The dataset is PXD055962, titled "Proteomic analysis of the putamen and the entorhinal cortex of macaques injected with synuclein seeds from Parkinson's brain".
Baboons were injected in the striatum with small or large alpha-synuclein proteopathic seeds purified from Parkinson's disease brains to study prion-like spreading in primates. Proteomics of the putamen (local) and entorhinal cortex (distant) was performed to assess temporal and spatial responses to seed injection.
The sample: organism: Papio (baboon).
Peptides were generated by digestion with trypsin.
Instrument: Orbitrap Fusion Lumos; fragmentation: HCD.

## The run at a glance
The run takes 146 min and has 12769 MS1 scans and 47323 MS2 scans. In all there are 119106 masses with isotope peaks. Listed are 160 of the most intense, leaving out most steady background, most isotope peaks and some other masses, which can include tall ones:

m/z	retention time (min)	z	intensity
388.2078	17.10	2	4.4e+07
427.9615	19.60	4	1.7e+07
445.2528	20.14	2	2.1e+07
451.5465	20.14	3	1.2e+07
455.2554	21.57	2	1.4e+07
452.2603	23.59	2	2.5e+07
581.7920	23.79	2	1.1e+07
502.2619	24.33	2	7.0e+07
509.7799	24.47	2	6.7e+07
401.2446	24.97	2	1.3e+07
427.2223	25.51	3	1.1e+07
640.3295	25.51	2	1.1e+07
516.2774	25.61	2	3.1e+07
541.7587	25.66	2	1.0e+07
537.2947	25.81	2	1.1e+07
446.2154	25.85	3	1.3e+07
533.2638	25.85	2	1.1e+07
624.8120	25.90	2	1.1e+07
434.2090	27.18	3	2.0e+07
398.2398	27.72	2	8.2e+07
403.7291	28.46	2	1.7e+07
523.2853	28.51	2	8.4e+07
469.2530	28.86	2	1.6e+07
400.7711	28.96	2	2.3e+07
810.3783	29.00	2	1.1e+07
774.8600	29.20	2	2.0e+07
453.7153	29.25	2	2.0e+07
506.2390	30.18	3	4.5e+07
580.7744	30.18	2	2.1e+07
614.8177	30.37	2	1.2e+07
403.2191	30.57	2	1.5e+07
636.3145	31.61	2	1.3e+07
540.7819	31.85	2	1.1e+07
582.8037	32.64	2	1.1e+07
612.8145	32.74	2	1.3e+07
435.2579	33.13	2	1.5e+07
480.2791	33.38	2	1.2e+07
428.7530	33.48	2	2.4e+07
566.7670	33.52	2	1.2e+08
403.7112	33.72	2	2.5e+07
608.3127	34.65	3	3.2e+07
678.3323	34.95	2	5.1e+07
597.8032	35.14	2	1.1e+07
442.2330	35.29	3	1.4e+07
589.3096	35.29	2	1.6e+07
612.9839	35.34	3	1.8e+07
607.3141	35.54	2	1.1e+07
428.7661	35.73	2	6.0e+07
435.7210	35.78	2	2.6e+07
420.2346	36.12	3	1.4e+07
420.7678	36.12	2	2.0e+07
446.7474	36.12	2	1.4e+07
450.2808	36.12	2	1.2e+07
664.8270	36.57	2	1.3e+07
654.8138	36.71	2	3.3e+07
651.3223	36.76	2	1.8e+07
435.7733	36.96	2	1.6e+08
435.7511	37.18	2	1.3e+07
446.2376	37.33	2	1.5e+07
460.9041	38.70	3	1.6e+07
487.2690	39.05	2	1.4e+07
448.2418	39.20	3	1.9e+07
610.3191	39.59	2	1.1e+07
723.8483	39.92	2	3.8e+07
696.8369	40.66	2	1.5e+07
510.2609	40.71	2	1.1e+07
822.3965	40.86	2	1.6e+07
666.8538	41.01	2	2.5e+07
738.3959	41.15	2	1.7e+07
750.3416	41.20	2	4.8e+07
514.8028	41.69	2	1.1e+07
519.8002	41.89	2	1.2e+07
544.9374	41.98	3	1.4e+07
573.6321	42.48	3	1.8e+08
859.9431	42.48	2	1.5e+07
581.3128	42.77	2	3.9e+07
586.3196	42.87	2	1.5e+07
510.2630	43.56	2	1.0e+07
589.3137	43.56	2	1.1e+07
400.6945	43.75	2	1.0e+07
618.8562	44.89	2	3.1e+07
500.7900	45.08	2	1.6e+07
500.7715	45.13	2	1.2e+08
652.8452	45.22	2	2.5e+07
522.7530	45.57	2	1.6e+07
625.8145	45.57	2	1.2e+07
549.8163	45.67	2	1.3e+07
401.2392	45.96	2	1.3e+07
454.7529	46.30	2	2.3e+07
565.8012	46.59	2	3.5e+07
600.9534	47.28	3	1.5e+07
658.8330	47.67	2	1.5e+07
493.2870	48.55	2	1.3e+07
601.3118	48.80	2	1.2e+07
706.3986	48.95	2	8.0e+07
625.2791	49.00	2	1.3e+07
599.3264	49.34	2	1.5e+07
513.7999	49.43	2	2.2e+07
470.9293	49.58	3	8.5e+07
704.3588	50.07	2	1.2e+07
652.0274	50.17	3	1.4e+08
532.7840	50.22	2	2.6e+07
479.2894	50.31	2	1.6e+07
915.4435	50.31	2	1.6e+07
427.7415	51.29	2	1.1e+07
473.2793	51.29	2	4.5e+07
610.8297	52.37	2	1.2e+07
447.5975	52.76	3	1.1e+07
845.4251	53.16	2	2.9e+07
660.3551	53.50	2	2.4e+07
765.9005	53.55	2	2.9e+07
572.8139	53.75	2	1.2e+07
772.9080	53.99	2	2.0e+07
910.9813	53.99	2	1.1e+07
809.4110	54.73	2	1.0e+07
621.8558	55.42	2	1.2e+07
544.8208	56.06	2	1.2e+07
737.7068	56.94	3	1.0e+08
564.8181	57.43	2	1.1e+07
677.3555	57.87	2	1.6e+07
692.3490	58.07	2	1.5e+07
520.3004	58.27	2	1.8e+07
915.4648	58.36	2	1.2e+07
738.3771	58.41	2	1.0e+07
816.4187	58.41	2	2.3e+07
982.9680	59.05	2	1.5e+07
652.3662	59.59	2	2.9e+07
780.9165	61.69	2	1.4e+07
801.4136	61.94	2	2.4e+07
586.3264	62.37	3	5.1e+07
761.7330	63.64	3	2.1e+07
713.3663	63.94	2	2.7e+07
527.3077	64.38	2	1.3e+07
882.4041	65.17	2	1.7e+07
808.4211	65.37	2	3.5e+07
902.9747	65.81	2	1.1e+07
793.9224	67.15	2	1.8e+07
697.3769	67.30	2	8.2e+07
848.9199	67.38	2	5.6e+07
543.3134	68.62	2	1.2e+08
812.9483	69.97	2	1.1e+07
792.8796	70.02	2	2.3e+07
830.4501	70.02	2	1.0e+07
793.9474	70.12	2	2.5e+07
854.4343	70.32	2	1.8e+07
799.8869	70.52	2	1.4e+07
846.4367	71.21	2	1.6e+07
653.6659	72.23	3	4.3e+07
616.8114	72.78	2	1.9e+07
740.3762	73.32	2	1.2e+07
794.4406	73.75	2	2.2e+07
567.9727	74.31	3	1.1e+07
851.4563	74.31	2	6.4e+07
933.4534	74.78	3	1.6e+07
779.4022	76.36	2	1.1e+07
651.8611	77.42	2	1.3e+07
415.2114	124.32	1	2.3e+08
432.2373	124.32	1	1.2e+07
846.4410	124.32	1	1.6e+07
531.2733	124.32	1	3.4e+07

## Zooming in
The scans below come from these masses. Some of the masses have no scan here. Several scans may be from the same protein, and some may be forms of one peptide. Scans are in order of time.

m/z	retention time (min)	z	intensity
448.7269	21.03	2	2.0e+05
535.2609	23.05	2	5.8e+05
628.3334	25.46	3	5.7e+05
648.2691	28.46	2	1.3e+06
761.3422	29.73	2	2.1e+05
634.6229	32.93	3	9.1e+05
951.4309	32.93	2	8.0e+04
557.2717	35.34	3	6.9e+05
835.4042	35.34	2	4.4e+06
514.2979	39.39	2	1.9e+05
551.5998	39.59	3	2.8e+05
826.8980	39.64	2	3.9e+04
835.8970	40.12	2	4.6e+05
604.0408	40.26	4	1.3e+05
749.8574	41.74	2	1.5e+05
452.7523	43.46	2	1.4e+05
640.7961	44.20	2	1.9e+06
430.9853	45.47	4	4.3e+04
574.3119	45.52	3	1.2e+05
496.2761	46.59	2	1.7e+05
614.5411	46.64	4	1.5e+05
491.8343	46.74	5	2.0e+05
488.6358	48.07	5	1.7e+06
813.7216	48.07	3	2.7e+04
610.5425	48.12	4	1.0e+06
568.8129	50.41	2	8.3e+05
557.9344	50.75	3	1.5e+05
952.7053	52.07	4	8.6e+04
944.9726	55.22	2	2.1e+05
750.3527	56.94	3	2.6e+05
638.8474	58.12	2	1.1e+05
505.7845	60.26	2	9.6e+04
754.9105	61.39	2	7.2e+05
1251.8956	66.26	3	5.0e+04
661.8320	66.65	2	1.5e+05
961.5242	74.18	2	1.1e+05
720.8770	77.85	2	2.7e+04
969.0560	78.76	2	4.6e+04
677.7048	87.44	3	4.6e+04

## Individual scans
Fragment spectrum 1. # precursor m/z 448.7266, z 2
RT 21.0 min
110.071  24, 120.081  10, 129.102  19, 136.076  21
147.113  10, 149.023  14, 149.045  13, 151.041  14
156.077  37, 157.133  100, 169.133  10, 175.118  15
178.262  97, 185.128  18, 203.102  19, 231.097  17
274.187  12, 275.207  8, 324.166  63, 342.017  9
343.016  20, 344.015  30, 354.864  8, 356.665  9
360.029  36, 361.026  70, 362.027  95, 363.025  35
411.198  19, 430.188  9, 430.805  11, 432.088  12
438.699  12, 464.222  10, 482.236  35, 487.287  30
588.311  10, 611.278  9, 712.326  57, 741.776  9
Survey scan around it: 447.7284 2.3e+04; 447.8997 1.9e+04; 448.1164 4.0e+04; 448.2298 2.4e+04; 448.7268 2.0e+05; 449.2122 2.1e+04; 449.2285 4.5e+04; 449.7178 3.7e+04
Shortlist:
  AITEASPAH, secure, 99%
Assigned peaks:
imm. H	110.071
y_1	156.077
a_2	157.133
b_2	185.128
y_3	324.166
y_7++	356.665
y_4	411.198
y_5-H2O	464.222
y_5	482.236
y_6	611.278
y_7	712.326

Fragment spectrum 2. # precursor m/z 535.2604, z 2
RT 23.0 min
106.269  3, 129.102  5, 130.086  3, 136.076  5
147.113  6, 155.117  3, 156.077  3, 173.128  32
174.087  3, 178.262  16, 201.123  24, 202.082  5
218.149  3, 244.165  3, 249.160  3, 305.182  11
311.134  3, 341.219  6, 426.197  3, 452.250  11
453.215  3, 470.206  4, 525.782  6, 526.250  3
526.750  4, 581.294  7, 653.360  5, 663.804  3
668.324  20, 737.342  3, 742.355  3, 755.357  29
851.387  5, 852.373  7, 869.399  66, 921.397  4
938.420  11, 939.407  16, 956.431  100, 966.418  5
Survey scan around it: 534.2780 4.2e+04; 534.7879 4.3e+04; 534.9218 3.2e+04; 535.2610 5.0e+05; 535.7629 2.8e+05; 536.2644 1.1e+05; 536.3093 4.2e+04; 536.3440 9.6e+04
Shortlist:
  ISNSSEFSAK, secure, 99%
Assigned peaks:
y_1-H2O	129.102
y_1-NH3	130.086
y_1	147.113
a_2	173.128
int SN-CO	174.087
b_2	201.123
int SN	202.082
y_2	218.149
y_3	305.182
y_8-H2O++	426.197
y_4	452.250
y_9-NH3++	470.206
precursor-NH3++	526.750
y_5	581.294
y_6	668.324
y_7-H2O	737.342
y_7	755.357
y_8-H2O	851.387
b_8	852.373
y_8	869.399
y_9-H2O	938.420
y_9-NH3	939.407
y_9	956.431

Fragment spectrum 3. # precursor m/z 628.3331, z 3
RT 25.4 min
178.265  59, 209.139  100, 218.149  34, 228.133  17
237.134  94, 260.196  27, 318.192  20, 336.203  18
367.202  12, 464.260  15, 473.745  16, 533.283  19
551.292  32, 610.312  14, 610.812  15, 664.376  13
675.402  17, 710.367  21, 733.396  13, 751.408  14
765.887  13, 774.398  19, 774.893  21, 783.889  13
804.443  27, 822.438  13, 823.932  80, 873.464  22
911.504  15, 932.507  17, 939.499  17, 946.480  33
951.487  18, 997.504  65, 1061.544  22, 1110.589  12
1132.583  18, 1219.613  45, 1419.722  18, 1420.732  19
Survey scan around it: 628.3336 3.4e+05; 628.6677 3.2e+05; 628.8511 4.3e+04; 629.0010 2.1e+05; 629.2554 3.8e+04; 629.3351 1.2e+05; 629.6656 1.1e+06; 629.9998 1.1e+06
Shortlist:
  KPHTSLTTAASPVSTSAGGI, uncertain, 55%
Assigned peaks:
y_3-H2O	228.133
b_4	464.260
b_5-H2O	533.283
b_5	551.292
b_6	664.376
y_11	946.480
y_14	1219.613
y_16	1419.722
y_16 M+1	1420.732

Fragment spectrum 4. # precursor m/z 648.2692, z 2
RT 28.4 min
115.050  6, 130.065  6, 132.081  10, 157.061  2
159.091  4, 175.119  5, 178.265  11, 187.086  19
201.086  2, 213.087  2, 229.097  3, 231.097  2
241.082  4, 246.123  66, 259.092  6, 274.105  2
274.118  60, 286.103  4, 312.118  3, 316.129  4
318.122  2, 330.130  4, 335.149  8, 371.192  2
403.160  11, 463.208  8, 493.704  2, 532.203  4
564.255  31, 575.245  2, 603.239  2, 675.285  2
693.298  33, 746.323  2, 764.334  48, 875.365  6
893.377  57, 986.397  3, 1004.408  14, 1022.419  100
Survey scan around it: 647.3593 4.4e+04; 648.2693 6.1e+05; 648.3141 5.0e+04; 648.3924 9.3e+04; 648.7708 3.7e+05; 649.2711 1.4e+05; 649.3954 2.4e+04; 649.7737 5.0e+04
Shortlist:
  SWEEAETQC[+57.0215]R, secure, 99%
Assigned peaks:
imm. W	159.091
y_1	175.119
int EA	201.086
int ET-H2O	213.087
int ET	231.097
int EE-H2O	241.082
a_2	246.123
int EE	259.092
b_2	274.118
int EEA-H2O	312.118
int WE	316.129
y_2-NH3	318.122
int EEA	330.130
y_2	335.149
b_3	403.160
y_3	463.208
b_4	532.203
y_4	564.255
a_5	575.245
b_5	603.239
y_5-H2O	675.285
y_5	693.298
y_6-H2O	746.323
y_6	764.334
y_7-H2O	875.365
y_7	893.377
y_8-H2O	1004.408
y_8	1022.419

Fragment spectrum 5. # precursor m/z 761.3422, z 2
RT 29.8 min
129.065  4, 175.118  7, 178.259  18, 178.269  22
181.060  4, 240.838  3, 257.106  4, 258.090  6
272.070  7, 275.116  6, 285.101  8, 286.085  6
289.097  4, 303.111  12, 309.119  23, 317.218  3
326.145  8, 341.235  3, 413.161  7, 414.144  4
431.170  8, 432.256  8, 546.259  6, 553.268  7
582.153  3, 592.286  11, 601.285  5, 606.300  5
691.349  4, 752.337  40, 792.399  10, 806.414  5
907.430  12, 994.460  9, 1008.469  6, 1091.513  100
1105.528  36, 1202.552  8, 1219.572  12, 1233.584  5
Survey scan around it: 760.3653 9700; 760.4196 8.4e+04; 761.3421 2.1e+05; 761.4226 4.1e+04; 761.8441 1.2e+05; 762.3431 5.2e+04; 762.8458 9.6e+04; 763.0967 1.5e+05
Shortlist: none found

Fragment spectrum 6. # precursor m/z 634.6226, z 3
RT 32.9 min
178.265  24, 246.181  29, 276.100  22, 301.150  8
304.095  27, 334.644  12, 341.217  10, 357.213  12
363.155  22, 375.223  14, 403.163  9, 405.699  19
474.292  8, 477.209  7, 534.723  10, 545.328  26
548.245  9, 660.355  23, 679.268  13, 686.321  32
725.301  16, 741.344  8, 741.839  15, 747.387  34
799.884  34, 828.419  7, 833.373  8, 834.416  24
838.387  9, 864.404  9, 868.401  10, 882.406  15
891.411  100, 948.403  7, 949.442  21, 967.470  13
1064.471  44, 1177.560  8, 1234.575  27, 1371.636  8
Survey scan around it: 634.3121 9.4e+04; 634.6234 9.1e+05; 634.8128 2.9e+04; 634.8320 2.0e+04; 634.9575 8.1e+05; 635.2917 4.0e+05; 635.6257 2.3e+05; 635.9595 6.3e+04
Shortlist:
  C[+71.0371]EVQHGIDDSSDAVEVK, probable, 90%
Assigned peaks:
y_2	246.181
a_2	276.100
b_2	304.095
b_5++	334.644
y_3-H2O	357.213
b_6++	363.155
y_3	375.223
b_3	403.163
y_4	474.292
b_8++	477.209
b_9++	534.723
y_5	545.328
y_6	660.355
b_12++	679.268
y_13++	686.321
b_6	725.301
y_14-H2O++	741.344
y_14-NH3++	741.839
y_7	747.387
y_15++	799.884
y_8	834.416
b_7	838.387
y_16++	864.404
y_9	949.442
y_10	1064.471
y_11	1177.560
y_12	1234.575
y_13	1371.636

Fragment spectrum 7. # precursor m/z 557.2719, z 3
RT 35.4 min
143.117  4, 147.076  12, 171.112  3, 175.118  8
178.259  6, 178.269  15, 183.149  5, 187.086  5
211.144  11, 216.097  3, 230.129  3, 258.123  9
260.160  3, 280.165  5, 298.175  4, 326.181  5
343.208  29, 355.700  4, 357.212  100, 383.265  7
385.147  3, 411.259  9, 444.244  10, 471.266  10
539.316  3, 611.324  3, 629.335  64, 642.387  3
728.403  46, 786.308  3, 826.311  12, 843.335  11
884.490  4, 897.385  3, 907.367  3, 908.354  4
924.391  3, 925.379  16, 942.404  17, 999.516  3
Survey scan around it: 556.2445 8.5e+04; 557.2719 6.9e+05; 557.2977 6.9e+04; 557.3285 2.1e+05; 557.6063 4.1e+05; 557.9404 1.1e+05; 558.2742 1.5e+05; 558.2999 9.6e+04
Shortlist:
  AWGNNQDGVVASQPAR, secure, 99%
Assigned peaks:
int VA-CO	143.117
int VA	171.112
y_1	175.118
int SQ	216.097
a_2	230.129
b_2	258.123
y_3-NH3	326.181
y_3	343.208
y_7-H2O++	355.700
int VVAS	357.212
y_4	471.266
y_6-H2O	611.324
y_6	629.335
y_7	728.403
b_7	786.308
b_8-NH3	826.311
b_8	843.335
y_9	884.490
b_9-H2O	924.391
b_9-NH3	925.379
b_9	942.404
y_10	999.516

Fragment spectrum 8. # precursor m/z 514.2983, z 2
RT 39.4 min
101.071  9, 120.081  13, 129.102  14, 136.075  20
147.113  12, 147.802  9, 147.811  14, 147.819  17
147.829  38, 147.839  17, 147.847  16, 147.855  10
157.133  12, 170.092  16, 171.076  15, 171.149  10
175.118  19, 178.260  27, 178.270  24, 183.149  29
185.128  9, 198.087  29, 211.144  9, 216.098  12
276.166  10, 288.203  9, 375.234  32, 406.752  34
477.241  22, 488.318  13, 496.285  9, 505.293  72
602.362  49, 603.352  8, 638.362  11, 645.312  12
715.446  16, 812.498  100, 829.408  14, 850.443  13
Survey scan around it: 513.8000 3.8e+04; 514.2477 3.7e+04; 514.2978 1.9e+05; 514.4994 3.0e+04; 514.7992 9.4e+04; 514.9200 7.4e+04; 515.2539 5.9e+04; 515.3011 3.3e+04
Shortlist:
  QSPINIVTR, secure, 99%
Assigned peaks:
a_1	101.071
y_1	175.118
int PI-CO	183.149
b_2-H2O	198.087
int PI	211.144
b_2	216.098
y_2	276.166
y_3	375.234
y_7++	406.752
y_4	488.318
precursor-H2O++	505.293
y_5	602.362
y_6	715.446
y_7	812.498

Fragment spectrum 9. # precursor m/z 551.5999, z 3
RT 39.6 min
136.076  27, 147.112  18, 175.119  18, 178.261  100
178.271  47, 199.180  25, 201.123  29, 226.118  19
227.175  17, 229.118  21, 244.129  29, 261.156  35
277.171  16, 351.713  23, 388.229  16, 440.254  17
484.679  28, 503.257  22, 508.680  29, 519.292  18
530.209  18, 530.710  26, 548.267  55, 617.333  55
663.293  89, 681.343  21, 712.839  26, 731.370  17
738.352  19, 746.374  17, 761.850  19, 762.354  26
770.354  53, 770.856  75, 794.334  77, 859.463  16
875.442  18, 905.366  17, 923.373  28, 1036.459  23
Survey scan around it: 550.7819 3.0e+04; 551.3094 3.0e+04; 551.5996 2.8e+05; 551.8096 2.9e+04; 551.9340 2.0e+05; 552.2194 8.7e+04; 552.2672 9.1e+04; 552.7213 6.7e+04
Shortlist:
  IDKLM[+15.9949]IEMDGTENK, secure, 99%
Assigned peaks:
y_1	147.112
a_2	201.123
b_2	229.118
y_2-NH3	244.129
y_2	261.156
y_5	548.267
b_5	617.333
y_6	663.293
y_12++	712.839
y_13-CH4SO++	738.352
y_13++	770.354
y_13++ M+1	770.856
y_7	794.334
b_7	859.463
y_8-H2O	905.366
y_8	923.373
y_9	1036.459

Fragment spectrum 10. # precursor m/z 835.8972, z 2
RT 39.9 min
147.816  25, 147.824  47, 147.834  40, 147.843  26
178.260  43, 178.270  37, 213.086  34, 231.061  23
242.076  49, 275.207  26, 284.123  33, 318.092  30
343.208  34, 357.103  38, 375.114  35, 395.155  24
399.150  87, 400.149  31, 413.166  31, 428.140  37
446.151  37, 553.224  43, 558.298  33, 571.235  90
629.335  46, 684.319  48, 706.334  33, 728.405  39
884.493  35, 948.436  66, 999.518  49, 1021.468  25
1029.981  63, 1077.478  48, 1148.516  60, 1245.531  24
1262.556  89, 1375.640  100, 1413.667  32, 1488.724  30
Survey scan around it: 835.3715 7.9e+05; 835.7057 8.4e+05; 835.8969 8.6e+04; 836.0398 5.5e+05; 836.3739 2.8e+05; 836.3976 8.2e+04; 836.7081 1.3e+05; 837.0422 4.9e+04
Against scan 7, the neutral mass is about 0.99 Da heavier. Shared peaks include that scan's y_3, y_6, y_7, y_9 and y_10.
Shortlist:
  AWGN[+0.9840]NQDGVVASQPAR, uncertain, 55%
  AWGNN[+0.9840]QDGVVASQPAR, outside chance, 25%
The site of the modification is ambiguous.
Assigned peaks (top candidate):
y_3	343.208
y_5	558.298
y_6	629.335
y_7	728.405
y_9	884.493
y_10	999.518
y_14	1413.667

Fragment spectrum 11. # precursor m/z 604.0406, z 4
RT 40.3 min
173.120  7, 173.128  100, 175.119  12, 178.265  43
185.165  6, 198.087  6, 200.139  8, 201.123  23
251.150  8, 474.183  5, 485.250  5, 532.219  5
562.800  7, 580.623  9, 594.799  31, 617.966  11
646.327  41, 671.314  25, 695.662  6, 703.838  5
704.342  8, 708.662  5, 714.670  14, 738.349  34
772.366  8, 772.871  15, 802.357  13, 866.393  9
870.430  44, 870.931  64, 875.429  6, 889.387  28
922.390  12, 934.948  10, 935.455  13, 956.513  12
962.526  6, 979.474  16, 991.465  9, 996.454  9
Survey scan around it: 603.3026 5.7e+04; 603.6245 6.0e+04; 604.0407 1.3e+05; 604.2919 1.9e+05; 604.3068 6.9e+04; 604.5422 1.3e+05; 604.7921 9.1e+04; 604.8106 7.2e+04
Shortlist:
  TVAGSEEPVHDPYRPTIEMER, secure, 99%
Assigned peaks:
a_2	173.128
y_1	175.119
b_2	201.123
y_14+++	580.623
y_10++	646.327
y_17+++	695.662
y_11++	703.838
y_11++ M+1	704.342
y_18+++	714.670
y_19+++	738.349
y_12++	772.366
y_12++ M+1	772.871
y_7	875.429
y_15++	934.948
y_15++ M+1	935.455

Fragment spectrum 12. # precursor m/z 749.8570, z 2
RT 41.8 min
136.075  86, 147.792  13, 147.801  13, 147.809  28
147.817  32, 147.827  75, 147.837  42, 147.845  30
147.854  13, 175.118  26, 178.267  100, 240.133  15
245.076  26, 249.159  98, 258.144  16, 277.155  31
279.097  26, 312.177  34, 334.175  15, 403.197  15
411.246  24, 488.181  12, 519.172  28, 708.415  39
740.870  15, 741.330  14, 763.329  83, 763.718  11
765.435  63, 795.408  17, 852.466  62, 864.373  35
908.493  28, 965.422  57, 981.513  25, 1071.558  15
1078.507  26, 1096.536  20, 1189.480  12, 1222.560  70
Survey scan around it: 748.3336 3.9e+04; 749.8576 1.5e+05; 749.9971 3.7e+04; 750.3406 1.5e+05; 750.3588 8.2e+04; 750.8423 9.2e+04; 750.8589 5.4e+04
Shortlist: unidentified

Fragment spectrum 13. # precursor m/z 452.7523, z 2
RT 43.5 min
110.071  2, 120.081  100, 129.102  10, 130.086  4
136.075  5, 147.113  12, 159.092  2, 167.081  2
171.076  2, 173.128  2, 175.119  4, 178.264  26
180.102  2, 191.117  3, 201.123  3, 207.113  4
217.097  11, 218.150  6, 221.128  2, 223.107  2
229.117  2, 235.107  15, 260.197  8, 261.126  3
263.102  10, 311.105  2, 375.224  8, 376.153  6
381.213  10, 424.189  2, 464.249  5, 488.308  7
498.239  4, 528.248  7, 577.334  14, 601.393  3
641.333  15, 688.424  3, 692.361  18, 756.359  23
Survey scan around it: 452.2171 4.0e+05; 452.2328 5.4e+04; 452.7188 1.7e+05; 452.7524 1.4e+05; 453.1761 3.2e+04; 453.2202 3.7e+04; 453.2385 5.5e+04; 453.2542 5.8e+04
Shortlist:
  ESSLIDLK, probable, 90%
Assigned peaks:
y_1-H2O	129.102
y_1-NH3	130.086
y_1	147.113
y_2	260.197
y_3	375.224
y_4	488.308
y_5	601.393
y_6	688.424

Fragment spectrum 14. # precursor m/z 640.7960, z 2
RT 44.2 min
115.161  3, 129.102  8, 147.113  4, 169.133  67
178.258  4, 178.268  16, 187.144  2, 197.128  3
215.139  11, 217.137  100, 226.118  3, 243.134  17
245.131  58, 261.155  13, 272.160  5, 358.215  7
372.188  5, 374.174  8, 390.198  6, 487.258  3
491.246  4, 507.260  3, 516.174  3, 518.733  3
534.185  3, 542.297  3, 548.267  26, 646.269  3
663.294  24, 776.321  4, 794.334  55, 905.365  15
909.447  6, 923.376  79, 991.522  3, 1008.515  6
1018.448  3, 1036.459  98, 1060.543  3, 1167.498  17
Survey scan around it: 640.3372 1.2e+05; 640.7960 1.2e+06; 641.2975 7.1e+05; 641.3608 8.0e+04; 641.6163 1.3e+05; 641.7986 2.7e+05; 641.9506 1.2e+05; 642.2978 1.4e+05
Compared with scan 9, this peptide measures about 372.20 Da lighter. Recurring here: scan 9's y_1, y_2, y_5, y_6, y_7, y_8 and y_9. Moved by the same mass: scan 9's b_5 to 245.131 (b_2 here), b_7 to 487.258 (b_4 here).
Shortlist:
  LMIEMDGTENK, secure, 99%
Assigned peaks:
y_1-H2O	129.102
y_1	147.113
int IE-CO	215.139
a_2	217.137
int IE	243.134
b_2	245.131
y_2	261.155
b_3	358.215
y_3-H2O	372.188
int MIE	374.174
y_3	390.198
b_4	487.258
y_4	491.246
y_9++	518.733
y_5	548.267
y_6-NH3	646.269
y_6	663.294
y_7-H2O	776.321
y_7	794.334
y_8-H2O	905.365
y_8	923.376
y_9-H2O	1018.448
y_9	1036.459
y_10	1167.498

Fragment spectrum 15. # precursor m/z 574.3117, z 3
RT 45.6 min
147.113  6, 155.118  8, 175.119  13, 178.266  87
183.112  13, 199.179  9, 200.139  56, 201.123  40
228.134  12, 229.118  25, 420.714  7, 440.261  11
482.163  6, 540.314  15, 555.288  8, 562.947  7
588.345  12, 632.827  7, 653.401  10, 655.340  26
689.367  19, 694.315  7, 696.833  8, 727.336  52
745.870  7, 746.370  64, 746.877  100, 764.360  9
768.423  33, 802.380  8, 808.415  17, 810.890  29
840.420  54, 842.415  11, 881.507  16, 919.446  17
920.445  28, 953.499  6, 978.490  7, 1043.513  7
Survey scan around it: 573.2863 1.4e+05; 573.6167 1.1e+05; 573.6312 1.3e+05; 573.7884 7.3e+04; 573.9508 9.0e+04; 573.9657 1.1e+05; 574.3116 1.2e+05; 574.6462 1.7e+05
Shortlist:
  DIKPSNLLLGDDGHVK, secure, 99%
Assigned peaks:
y_1	147.113
a_2	201.123
b_2	229.118
y_8++	420.714
y_4	440.261
y_5	555.288
b_12-NH3++	632.827
b_6	655.340
y_7	727.336
b_7	768.423
y_8	840.420
b_8	881.507
y_9	953.499

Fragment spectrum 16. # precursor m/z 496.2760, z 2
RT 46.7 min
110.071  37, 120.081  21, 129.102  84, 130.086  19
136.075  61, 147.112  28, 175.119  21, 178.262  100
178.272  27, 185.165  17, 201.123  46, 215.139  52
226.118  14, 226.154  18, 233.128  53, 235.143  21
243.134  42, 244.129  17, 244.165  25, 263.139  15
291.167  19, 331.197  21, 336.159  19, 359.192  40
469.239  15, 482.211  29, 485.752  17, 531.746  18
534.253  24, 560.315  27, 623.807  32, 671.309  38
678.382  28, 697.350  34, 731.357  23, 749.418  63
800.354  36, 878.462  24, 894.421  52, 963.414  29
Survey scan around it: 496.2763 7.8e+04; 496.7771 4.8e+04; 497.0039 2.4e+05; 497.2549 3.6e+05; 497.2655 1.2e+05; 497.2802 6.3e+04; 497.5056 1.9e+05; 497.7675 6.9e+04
Shortlist:
  LEASLFSPK, secure, 99%
Assigned peaks:
imm. F	120.081
y_1-H2O	129.102
y_1-NH3	130.086
y_1	147.112
a_2	215.139
y_2-H2O	226.154
b_2	243.134
y_2	244.165
y_3	331.197
y_6	678.382
y_7	749.418
y_8	878.462
Further peaks fit a co-eluting peptide: DIKPENLLVYEHQDGSK/4 at m/z 497.00, with y_3 291.167, y_5 534.253, y_6 671.309, b_6 697.350, y_7 800.354, y_8 963.414

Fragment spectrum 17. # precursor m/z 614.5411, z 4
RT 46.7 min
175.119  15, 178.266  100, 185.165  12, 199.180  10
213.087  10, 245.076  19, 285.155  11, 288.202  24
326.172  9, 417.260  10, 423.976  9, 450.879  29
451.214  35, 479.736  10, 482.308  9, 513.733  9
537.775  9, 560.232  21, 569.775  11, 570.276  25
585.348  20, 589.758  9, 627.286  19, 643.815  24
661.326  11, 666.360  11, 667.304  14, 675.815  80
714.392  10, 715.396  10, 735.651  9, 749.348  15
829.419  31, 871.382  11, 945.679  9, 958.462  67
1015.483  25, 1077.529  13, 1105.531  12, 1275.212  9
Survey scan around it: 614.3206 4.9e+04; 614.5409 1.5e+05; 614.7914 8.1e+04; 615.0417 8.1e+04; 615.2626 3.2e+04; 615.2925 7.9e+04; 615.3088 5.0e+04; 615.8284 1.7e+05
Shortlist:
  LRFPAEDEFPDLSAHNNHM[+15.9949]AK, probable, 90%
Assigned peaks:
int PD	213.087
int ED	245.076
int PDL	326.172
b_3	417.260
y_12+++	450.879
y_12+++ M+1	451.214
b_8++	479.736
y_10-CH4SO++	537.775
y_10++	569.775
b_5	585.348
y_11++	627.286
y_12-CH4SO++	643.815
y_12-NH3++	667.304
y_12++	675.815
b_6	714.392
y_13++	749.348
b_7	829.419
y_15++	871.382
b_8	958.462
a_9	1077.529
b_9	1105.531

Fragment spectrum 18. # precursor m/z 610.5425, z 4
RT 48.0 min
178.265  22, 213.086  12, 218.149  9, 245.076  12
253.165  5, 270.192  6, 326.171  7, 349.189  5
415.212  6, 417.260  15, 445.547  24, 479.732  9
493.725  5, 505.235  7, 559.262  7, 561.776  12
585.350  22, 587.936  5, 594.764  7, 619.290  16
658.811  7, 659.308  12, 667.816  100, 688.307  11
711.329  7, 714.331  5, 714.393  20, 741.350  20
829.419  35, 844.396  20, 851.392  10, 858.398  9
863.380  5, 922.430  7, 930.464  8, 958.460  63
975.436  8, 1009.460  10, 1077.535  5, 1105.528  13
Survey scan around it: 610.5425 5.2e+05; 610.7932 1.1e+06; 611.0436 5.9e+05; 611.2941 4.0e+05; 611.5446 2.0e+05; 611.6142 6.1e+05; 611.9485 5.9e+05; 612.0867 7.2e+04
Against scan 17, the neutral mass is about 15.99 Da lighter. Recurring here: that scan's b_3, b_5, b_6, b_7, b_8, b_8++ and b_9. Moved by the same mass, divided by the ion's charge: scan 17's y_10++ to 561.776, y_11++ to 619.290, y_12++ to 667.816, y_12+++ to 445.547, y_13++ to 741.350.
Shortlist:
  LRFPAEDEFPDLSAHNNHMAK, secure, 99%
Assigned peaks:
int PD	213.086
y_2	218.149
int ED	245.076
b_2-NH3	253.165
b_2	270.192
int PDL	326.171
y_3	349.189
b_7++	415.212
b_3	417.260
y_12+++	445.547
b_8++	479.732
y_9++	505.235
y_10++	561.776
b_5	585.350
y_11++	619.290
y_12-H2O++	658.811
b_11++	659.308
y_12++	667.816
y_6	714.331
b_6	714.393
y_13++	741.350
b_7	829.419
y_7	851.392
y_15++	863.380
y_8	922.430
a_8	930.464
b_8	958.460
y_9	1009.460
a_9	1077.535
b_9	1105.528

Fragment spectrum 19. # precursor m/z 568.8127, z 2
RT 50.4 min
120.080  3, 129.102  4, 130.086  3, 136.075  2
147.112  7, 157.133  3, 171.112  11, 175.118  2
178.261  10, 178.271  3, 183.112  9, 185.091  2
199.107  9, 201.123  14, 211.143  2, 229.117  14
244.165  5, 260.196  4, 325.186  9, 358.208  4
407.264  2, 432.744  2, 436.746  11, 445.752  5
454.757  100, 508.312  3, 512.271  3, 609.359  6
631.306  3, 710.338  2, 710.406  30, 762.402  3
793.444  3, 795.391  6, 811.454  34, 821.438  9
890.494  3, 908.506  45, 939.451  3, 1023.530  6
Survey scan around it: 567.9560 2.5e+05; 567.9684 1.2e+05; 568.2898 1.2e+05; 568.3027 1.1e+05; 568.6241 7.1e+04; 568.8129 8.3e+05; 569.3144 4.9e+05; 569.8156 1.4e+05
Shortlist:
  LDPTTTTFLK, secure, 99%
Assigned peaks:
imm. F	120.080
y_1-H2O	129.102
y_1-NH3	130.086
y_1	147.112
int PT-CO	171.112
int PT	199.107
a_2	201.123
b_2	229.117
y_2	260.196
y_3	407.264
y_8-H2O++	445.752
y_8++	454.757
y_4	508.312
y_9++	512.271
y_5	609.359
y_6	710.406
y_7-H2O	793.444
y_7	811.454
y_8-H2O	890.494
y_8	908.506
y_9	1023.530

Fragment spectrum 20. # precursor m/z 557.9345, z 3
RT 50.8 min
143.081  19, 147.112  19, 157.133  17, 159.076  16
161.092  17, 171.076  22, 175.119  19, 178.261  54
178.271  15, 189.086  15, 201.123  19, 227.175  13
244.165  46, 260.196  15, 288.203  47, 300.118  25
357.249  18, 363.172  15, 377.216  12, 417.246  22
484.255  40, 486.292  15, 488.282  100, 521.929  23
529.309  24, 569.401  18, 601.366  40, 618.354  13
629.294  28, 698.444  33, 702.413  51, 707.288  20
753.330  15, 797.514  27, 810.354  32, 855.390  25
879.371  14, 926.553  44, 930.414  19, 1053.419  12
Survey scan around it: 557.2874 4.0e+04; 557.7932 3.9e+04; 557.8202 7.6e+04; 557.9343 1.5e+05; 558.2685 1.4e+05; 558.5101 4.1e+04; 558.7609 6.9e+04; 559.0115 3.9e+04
Shortlist:
  DAPHAGGFGC[+57.0215]TLAELR, secure, 99%
Assigned peaks:
a_2	159.076
y_1	175.119
y_2	288.203
y_3	417.246
y_4	488.282
y_5	601.366
y_6	702.413
b_8	753.330
b_9	810.354
b_11-H2O	1053.419

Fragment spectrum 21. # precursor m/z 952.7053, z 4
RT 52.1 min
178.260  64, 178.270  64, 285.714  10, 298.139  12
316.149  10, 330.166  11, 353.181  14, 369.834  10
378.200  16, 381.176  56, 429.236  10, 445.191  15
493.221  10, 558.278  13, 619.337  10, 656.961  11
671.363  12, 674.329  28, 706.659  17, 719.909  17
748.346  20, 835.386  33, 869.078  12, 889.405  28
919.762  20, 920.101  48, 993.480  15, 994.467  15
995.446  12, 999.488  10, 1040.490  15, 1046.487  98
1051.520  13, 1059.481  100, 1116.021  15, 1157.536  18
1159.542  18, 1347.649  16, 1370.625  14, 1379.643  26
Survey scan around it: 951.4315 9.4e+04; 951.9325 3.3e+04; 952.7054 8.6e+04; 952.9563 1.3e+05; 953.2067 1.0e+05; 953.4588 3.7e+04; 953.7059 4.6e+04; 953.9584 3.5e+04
Shortlist:
  LLDSLEPPGEPGPSTSIPENDTVDGREEKPASDSSGK, probable, 90%
Assigned peaks:
int LDS-H2O	298.139
int LDS	316.149
int SLE	330.166
y_4	378.200
int EPPG	381.176
b_4	429.236
int DSLE	445.191
y_5	493.221
b_6	671.363
y_13++	674.329
y_20+++	706.659
y_8	748.346
y_17++	889.405
y_27+++	919.762
y_27+++ M+1	920.101
y_31+++	1046.487
b_10	1051.520
y_20++	1059.481
y_21++	1116.021
y_22++	1159.542
y_13	1347.649
y_27-NH3++	1370.625

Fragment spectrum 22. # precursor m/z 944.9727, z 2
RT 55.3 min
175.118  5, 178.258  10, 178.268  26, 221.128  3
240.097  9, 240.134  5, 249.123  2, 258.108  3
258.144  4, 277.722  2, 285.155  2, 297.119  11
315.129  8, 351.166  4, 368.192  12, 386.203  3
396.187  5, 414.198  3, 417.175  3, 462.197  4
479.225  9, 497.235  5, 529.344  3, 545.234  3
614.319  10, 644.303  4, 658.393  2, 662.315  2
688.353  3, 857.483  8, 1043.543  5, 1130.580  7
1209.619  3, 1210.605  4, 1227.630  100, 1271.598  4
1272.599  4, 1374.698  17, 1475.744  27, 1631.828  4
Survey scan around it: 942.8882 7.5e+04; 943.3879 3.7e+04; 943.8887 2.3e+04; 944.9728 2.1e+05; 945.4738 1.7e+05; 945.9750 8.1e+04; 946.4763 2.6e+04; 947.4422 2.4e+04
Shortlist:
  EQGVTFPAIGSQAAEQAK[+57.0215], outside chance, 30%
Assigned peaks:
int TF-CO	221.128
b_2-H2O	240.097
int TF	249.123
b_2	258.108
y_2-NH3	258.144
int QGV	285.155
b_3-H2O	297.119
b_3	315.129
y_3-NH3	386.203
b_4-H2O	396.187
b_4	414.198
b_5-H2O	497.235
y_12++	614.319
b_6-H2O	644.303
b_6	662.315
y_11	1130.580
y_12-H2O	1209.619
y_12-NH3	1210.605
y_12	1227.630
y_13	1374.698
y_14	1475.744
y_16	1631.828

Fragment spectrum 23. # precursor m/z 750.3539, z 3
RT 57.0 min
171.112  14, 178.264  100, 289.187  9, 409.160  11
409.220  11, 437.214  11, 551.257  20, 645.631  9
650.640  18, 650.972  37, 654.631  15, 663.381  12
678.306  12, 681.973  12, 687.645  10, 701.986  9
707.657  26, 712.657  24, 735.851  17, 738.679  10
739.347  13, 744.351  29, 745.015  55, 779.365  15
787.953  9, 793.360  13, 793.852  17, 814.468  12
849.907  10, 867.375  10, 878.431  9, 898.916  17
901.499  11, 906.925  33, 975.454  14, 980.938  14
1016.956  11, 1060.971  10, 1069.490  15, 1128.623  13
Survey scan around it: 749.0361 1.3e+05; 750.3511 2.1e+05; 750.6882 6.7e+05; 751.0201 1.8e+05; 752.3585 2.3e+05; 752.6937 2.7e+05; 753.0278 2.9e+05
Shortlist:
  GLHWGQGNGGDHMSAPSLSAAAK, uncertain, 60%
Assigned peaks:
b_2	171.112
y_3	289.187
precursor-H2O+++	744.351
y_18++	849.907
b_20++	980.938

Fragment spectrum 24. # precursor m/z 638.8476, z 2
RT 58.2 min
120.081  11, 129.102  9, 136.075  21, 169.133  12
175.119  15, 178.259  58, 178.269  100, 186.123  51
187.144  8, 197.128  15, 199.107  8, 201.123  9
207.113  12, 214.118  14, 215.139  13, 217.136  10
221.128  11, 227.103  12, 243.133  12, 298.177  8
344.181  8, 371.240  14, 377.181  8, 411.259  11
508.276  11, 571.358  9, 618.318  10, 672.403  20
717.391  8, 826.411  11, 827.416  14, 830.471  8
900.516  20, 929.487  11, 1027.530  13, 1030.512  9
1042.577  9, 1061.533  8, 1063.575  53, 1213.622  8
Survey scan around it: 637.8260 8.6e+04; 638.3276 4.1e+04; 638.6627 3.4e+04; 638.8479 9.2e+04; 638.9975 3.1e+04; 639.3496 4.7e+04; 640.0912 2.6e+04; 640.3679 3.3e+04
Shortlist:
  NVYDLTSIPVR, secure, 99%
Assigned peaks:
imm. Y	136.075
y_1	175.119
a_2	186.123
b_2	214.118
int SIP	298.177
y_3	371.240
b_3	377.181
y_5	571.358
y_6	672.403
y_8	900.516
y_9	1063.575

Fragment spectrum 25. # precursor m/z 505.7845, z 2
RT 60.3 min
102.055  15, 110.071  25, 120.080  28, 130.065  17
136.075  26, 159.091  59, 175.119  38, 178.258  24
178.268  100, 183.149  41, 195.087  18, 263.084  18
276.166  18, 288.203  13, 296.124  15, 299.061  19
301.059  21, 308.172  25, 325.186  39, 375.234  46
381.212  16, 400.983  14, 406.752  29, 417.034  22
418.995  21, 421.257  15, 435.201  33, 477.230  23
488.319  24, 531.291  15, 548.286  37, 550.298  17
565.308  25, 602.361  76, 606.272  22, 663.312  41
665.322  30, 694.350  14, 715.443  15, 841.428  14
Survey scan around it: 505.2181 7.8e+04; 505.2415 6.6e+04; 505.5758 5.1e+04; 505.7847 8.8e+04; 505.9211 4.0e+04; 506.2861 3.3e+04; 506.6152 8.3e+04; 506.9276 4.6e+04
Against scan 8, the neutral mass is about 17.03 Da lighter. Recurring here: scan 8's y_1, y_2, y_3, y_4, y_5, y_6 and y_7++.
Shortlist:
  [-17.0265]-QSPINIVTR, secure, 99%
Assigned peaks:
y_1	175.119
y_2	276.166
b_3	296.124
int PIN	325.186
y_3	375.234
y_7++	406.752
y_4	488.319
y_5	602.361
y_6	715.443

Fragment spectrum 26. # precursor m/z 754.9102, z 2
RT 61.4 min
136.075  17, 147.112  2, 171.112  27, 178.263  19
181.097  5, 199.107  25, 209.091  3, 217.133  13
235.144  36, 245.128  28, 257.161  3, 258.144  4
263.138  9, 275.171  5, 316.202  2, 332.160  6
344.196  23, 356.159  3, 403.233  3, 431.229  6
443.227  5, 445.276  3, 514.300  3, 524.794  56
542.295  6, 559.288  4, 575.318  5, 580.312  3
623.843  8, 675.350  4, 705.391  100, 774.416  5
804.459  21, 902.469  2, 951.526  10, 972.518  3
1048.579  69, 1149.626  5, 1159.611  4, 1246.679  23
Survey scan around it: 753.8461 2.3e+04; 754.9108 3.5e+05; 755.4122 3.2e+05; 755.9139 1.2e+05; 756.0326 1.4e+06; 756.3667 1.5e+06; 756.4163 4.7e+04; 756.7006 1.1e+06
Shortlist:
  YVPTPFVPYAVQK, secure, 99%
Assigned peaks:
imm. Y	136.075
y_1	147.112
int AV	171.112
int PT-H2O	181.097
int PT	199.107
a_2	235.144
b_2-H2O	245.128
y_2-H2O	257.161
y_2-NH3	258.144
b_2	263.138
y_2	275.171
int PYA	332.160
int PFV	344.196
int VPYA	431.229
b_4-H2O	443.227
y_4	445.276
y_9++	524.794
int PTPFV	542.295
int PYAVQ	559.288
y_10++	575.318
y_11++	623.843
int PFVPYA	675.350
y_6	705.391
y_7	804.459
y_8	951.526
y_9	1048.579
y_10	1149.626
y_11	1246.679

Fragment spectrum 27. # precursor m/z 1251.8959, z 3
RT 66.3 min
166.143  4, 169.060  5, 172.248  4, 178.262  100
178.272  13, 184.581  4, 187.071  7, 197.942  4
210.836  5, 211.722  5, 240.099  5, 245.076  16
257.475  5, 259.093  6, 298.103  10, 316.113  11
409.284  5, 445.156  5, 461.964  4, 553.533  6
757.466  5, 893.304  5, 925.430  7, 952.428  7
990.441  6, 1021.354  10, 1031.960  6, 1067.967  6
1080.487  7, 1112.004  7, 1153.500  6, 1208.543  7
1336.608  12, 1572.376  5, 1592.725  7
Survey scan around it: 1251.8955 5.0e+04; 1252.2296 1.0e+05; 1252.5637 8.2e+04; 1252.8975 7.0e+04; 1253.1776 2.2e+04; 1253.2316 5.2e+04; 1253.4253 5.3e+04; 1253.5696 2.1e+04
Shortlist:
  AAC[+57.0215]E[+14.0157]QLHQQQQQQQEETAAATLLLQGEEEGEED, outside chance, 35%
Assigned peaks:
y_2-H2O	245.076
int GEE-H2O	298.103
int GEE	316.113
int GEEE	445.156
y_8	893.304
b_15++	925.430
b_8	952.428
y_9	1021.354
b_17-NH3++	1031.960
b_9	1080.487
b_10	1208.543
b_11	1336.608
b_13	1592.725

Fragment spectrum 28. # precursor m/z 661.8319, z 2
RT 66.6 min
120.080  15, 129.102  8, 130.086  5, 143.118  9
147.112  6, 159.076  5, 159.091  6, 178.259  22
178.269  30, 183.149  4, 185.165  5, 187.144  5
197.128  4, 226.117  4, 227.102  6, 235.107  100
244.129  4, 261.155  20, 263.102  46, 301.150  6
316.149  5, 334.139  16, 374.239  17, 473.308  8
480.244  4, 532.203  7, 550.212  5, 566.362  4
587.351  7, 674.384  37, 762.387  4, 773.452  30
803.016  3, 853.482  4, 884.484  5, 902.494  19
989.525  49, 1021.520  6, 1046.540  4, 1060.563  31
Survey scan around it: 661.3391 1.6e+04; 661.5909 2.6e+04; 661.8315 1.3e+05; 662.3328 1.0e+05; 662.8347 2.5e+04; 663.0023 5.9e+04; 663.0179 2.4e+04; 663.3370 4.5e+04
Shortlist:
  DFASEVSNVLNK, secure, 99%
Assigned peaks:
imm. F	120.080
y_1-H2O	129.102
y_1-NH3	130.086
y_1	147.112
int AS	159.076
a_2	235.107
y_2-NH3	244.129
y_2	261.155
b_2	263.102
int VSN	301.150
int SEV	316.149
b_3	334.139
y_3	374.239
y_4	473.308
b_5-H2O	532.203
b_5	550.212
y_5	587.351
y_6	674.384
y_7	773.452
y_8-H2O	884.484
y_8	902.494
y_9	989.525
y_10	1060.563

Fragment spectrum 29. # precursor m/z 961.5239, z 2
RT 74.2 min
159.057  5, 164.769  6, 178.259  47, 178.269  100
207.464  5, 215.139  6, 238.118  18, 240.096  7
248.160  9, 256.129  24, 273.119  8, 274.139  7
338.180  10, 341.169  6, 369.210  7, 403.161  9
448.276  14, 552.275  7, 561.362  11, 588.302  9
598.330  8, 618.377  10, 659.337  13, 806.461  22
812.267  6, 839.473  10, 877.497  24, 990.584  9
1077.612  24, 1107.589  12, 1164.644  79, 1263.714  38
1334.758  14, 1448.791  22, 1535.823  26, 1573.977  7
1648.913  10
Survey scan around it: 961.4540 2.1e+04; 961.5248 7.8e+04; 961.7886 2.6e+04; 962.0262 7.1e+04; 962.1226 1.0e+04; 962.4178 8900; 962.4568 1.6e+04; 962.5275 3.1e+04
Shortlist:
  ATTLSNAVSSLASTGLSLTK, secure, 99%
Assigned peaks:
int TL	215.139
y_2	248.160
b_3-H2O	256.129
int SNA	273.119
b_3	274.139
b_4-H2O	369.210
y_4	448.276
y_5	561.362
b_6	588.302
y_6	618.377
b_7	659.337
y_8	806.461
y_9	877.497
y_10	990.584
y_11	1077.612
y_12	1164.644
y_13	1263.714
y_14	1334.758
y_15	1448.791
y_16	1535.823
y_17	1648.913

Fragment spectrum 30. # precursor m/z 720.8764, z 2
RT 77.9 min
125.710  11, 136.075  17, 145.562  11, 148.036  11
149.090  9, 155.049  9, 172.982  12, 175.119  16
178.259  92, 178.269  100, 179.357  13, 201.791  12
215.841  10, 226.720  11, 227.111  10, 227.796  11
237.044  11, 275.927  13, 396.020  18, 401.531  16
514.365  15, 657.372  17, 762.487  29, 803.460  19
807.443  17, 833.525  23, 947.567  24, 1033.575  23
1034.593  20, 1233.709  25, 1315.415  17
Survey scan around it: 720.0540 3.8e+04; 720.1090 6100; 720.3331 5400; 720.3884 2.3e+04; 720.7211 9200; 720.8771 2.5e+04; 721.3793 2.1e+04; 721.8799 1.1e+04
Shortlist:
  GSFDSNAFTLLLR, secure, 99%
Assigned peaks:
y_1	175.119
y_4	514.365
y_6	762.487
y_7	833.525
y_8	947.567
y_9	1034.593

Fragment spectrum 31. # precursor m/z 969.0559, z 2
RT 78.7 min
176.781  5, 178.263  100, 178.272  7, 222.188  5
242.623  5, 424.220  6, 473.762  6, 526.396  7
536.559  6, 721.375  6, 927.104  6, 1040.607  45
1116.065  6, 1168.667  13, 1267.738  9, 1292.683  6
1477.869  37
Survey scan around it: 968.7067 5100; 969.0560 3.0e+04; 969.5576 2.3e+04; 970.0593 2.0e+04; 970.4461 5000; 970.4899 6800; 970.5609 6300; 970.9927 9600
Shortlist:
  SLSTAPIVQPLSIQDLVR, uncertain, 60%
Assigned peaks:
y_9	1040.607
y_10	1168.667
y_11	1267.738
y_13	1477.869

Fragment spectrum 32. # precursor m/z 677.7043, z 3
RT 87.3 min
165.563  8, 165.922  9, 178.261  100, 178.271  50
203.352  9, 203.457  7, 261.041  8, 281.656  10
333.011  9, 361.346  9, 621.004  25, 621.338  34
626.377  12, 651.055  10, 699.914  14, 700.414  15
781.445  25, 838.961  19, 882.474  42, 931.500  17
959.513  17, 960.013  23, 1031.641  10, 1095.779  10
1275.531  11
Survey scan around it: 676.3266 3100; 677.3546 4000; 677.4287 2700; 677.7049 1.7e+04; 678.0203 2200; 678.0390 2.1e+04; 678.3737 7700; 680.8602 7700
Shortlist:
  LGPSDYFGEIALLLNRPR, probable, 90%
Assigned peaks:
y_16+++	621.004
y_16+++ M+1	621.338
y_11++	626.377
y_12++	699.914
y_12++ M+1	700.414
y_13++	781.445
y_14++	838.961
y_15++	882.474
y_17++	959.513
y_17++ M+1	960.013

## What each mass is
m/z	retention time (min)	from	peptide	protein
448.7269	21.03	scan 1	AITEASPAH	PTGES2
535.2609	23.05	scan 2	ISNSSEFSAK	PSD3
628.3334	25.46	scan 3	KPHTSLTTAASPVSTSAGGI (uncertain)	PICALM, if the peptide is right
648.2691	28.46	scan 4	SWEEAETQC[+57.0215]R	BCAN
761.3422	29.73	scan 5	not assigned	-
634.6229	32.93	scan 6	C[+71.0371]EVQHGIDDSSDAVEVK	BCAN
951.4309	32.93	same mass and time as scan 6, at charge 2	C[+71.0371]EVQHGIDDSSDAVEVK	BCAN
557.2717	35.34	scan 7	AWGNNQDGVVASQPAR	SNAP25
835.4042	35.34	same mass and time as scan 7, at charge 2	AWGNNQDGVVASQPAR	SNAP25
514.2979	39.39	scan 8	QSPINIVTR	CA4
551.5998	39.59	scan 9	IDKLM[+15.9949]IEMDGTENK	phosphopyruvate hydratase (A0A096MWA8)
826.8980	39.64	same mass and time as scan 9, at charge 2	IDKLM[+15.9949]IEMDGTENK	phosphopyruvate hydratase (A0A096MWA8)
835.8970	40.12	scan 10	AWGN[+0.9840]NQDGVVASQPAR (site uncertain)	SNAP25
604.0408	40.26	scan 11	TVAGSEEPVHDPYRPTIEMER	OPALIN
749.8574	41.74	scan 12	not assigned	-
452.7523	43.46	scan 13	ESSLIDLK	ERC2
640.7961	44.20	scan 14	LMIEMDGTENK	phosphopyruvate hydratase (A0A096MWA8)
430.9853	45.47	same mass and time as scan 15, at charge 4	DIKPSNLLLGDDGHVK	CAMKK1
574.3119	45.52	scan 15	DIKPSNLLLGDDGHVK	CAMKK1
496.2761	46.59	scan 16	LEASLFSPK	SARS1
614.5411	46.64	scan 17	LRFPAEDEFPDLSAHNNHM[+15.9949]AK	CKB
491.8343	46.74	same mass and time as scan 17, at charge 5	LRFPAEDEFPDLSAHNNHM[+15.9949]AK	CKB
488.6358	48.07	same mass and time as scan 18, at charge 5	LRFPAEDEFPDLSAHNNHMAK	CKB
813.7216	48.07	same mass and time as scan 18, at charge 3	LRFPAEDEFPDLSAHNNHMAK	CKB
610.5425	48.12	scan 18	LRFPAEDEFPDLSAHNNHMAK	CKB
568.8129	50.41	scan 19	LDPTTTTFLK	NDRG4
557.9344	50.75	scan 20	DAPHAGGFGC[+57.0215]TLAELR	ATP2B3
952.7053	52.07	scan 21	LLDSLEPPGEPGPSTSIPENDTVDGREEKPASDSSGK	TFG
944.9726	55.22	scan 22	EQGVTFPAIGSQAAEQAK[+57.0215] (only a guess)	STAM, if the peptide is right
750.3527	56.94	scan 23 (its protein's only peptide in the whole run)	GLHWGQGNGGDHMSAPSLSAAAK (uncertain)	CASP7, if the peptide is right (rests on one peptide)
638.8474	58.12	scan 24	NVYDLTSIPVR	FAF1
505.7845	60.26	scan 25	[-17.0265]-QSPINIVTR	CA4
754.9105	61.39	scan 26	YVPTPFVPYAVQK	PGM2L1
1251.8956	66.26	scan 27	AAC[+57.0215]E[+14.0157]QLHQQQQQQQEETAAATLLLQGEEEGEED (only a guess)	PURA, if the peptide is right
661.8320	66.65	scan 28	DFASEVSNVLNK	STAM
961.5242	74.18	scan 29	ATTLSNAVSSLASTGLSLTK	PICALM
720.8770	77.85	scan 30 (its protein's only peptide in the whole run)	GSFDSNAFTLLLR	COMMD3 (rests on one peptide)
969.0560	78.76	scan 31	SLSTAPIVQPLSIQDLVR (uncertain)	ARFGEF3, if the peptide is right
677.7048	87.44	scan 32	LGPSDYFGEIALLLNRPR	PRKAR1B

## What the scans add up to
- Scans 4 and 6: 2 peptides of Brevican core protein (BCAN, A0A096NDK6, Papio anubis). These scans cover residues 182-198 and 752-761 of its 962 residues.
- Scans 9 and 14: 2 peptides of phosphopyruvate hydratase (A0A096MWA8, Papio anubis). These scans cover residues 90-103 of its 434 residues.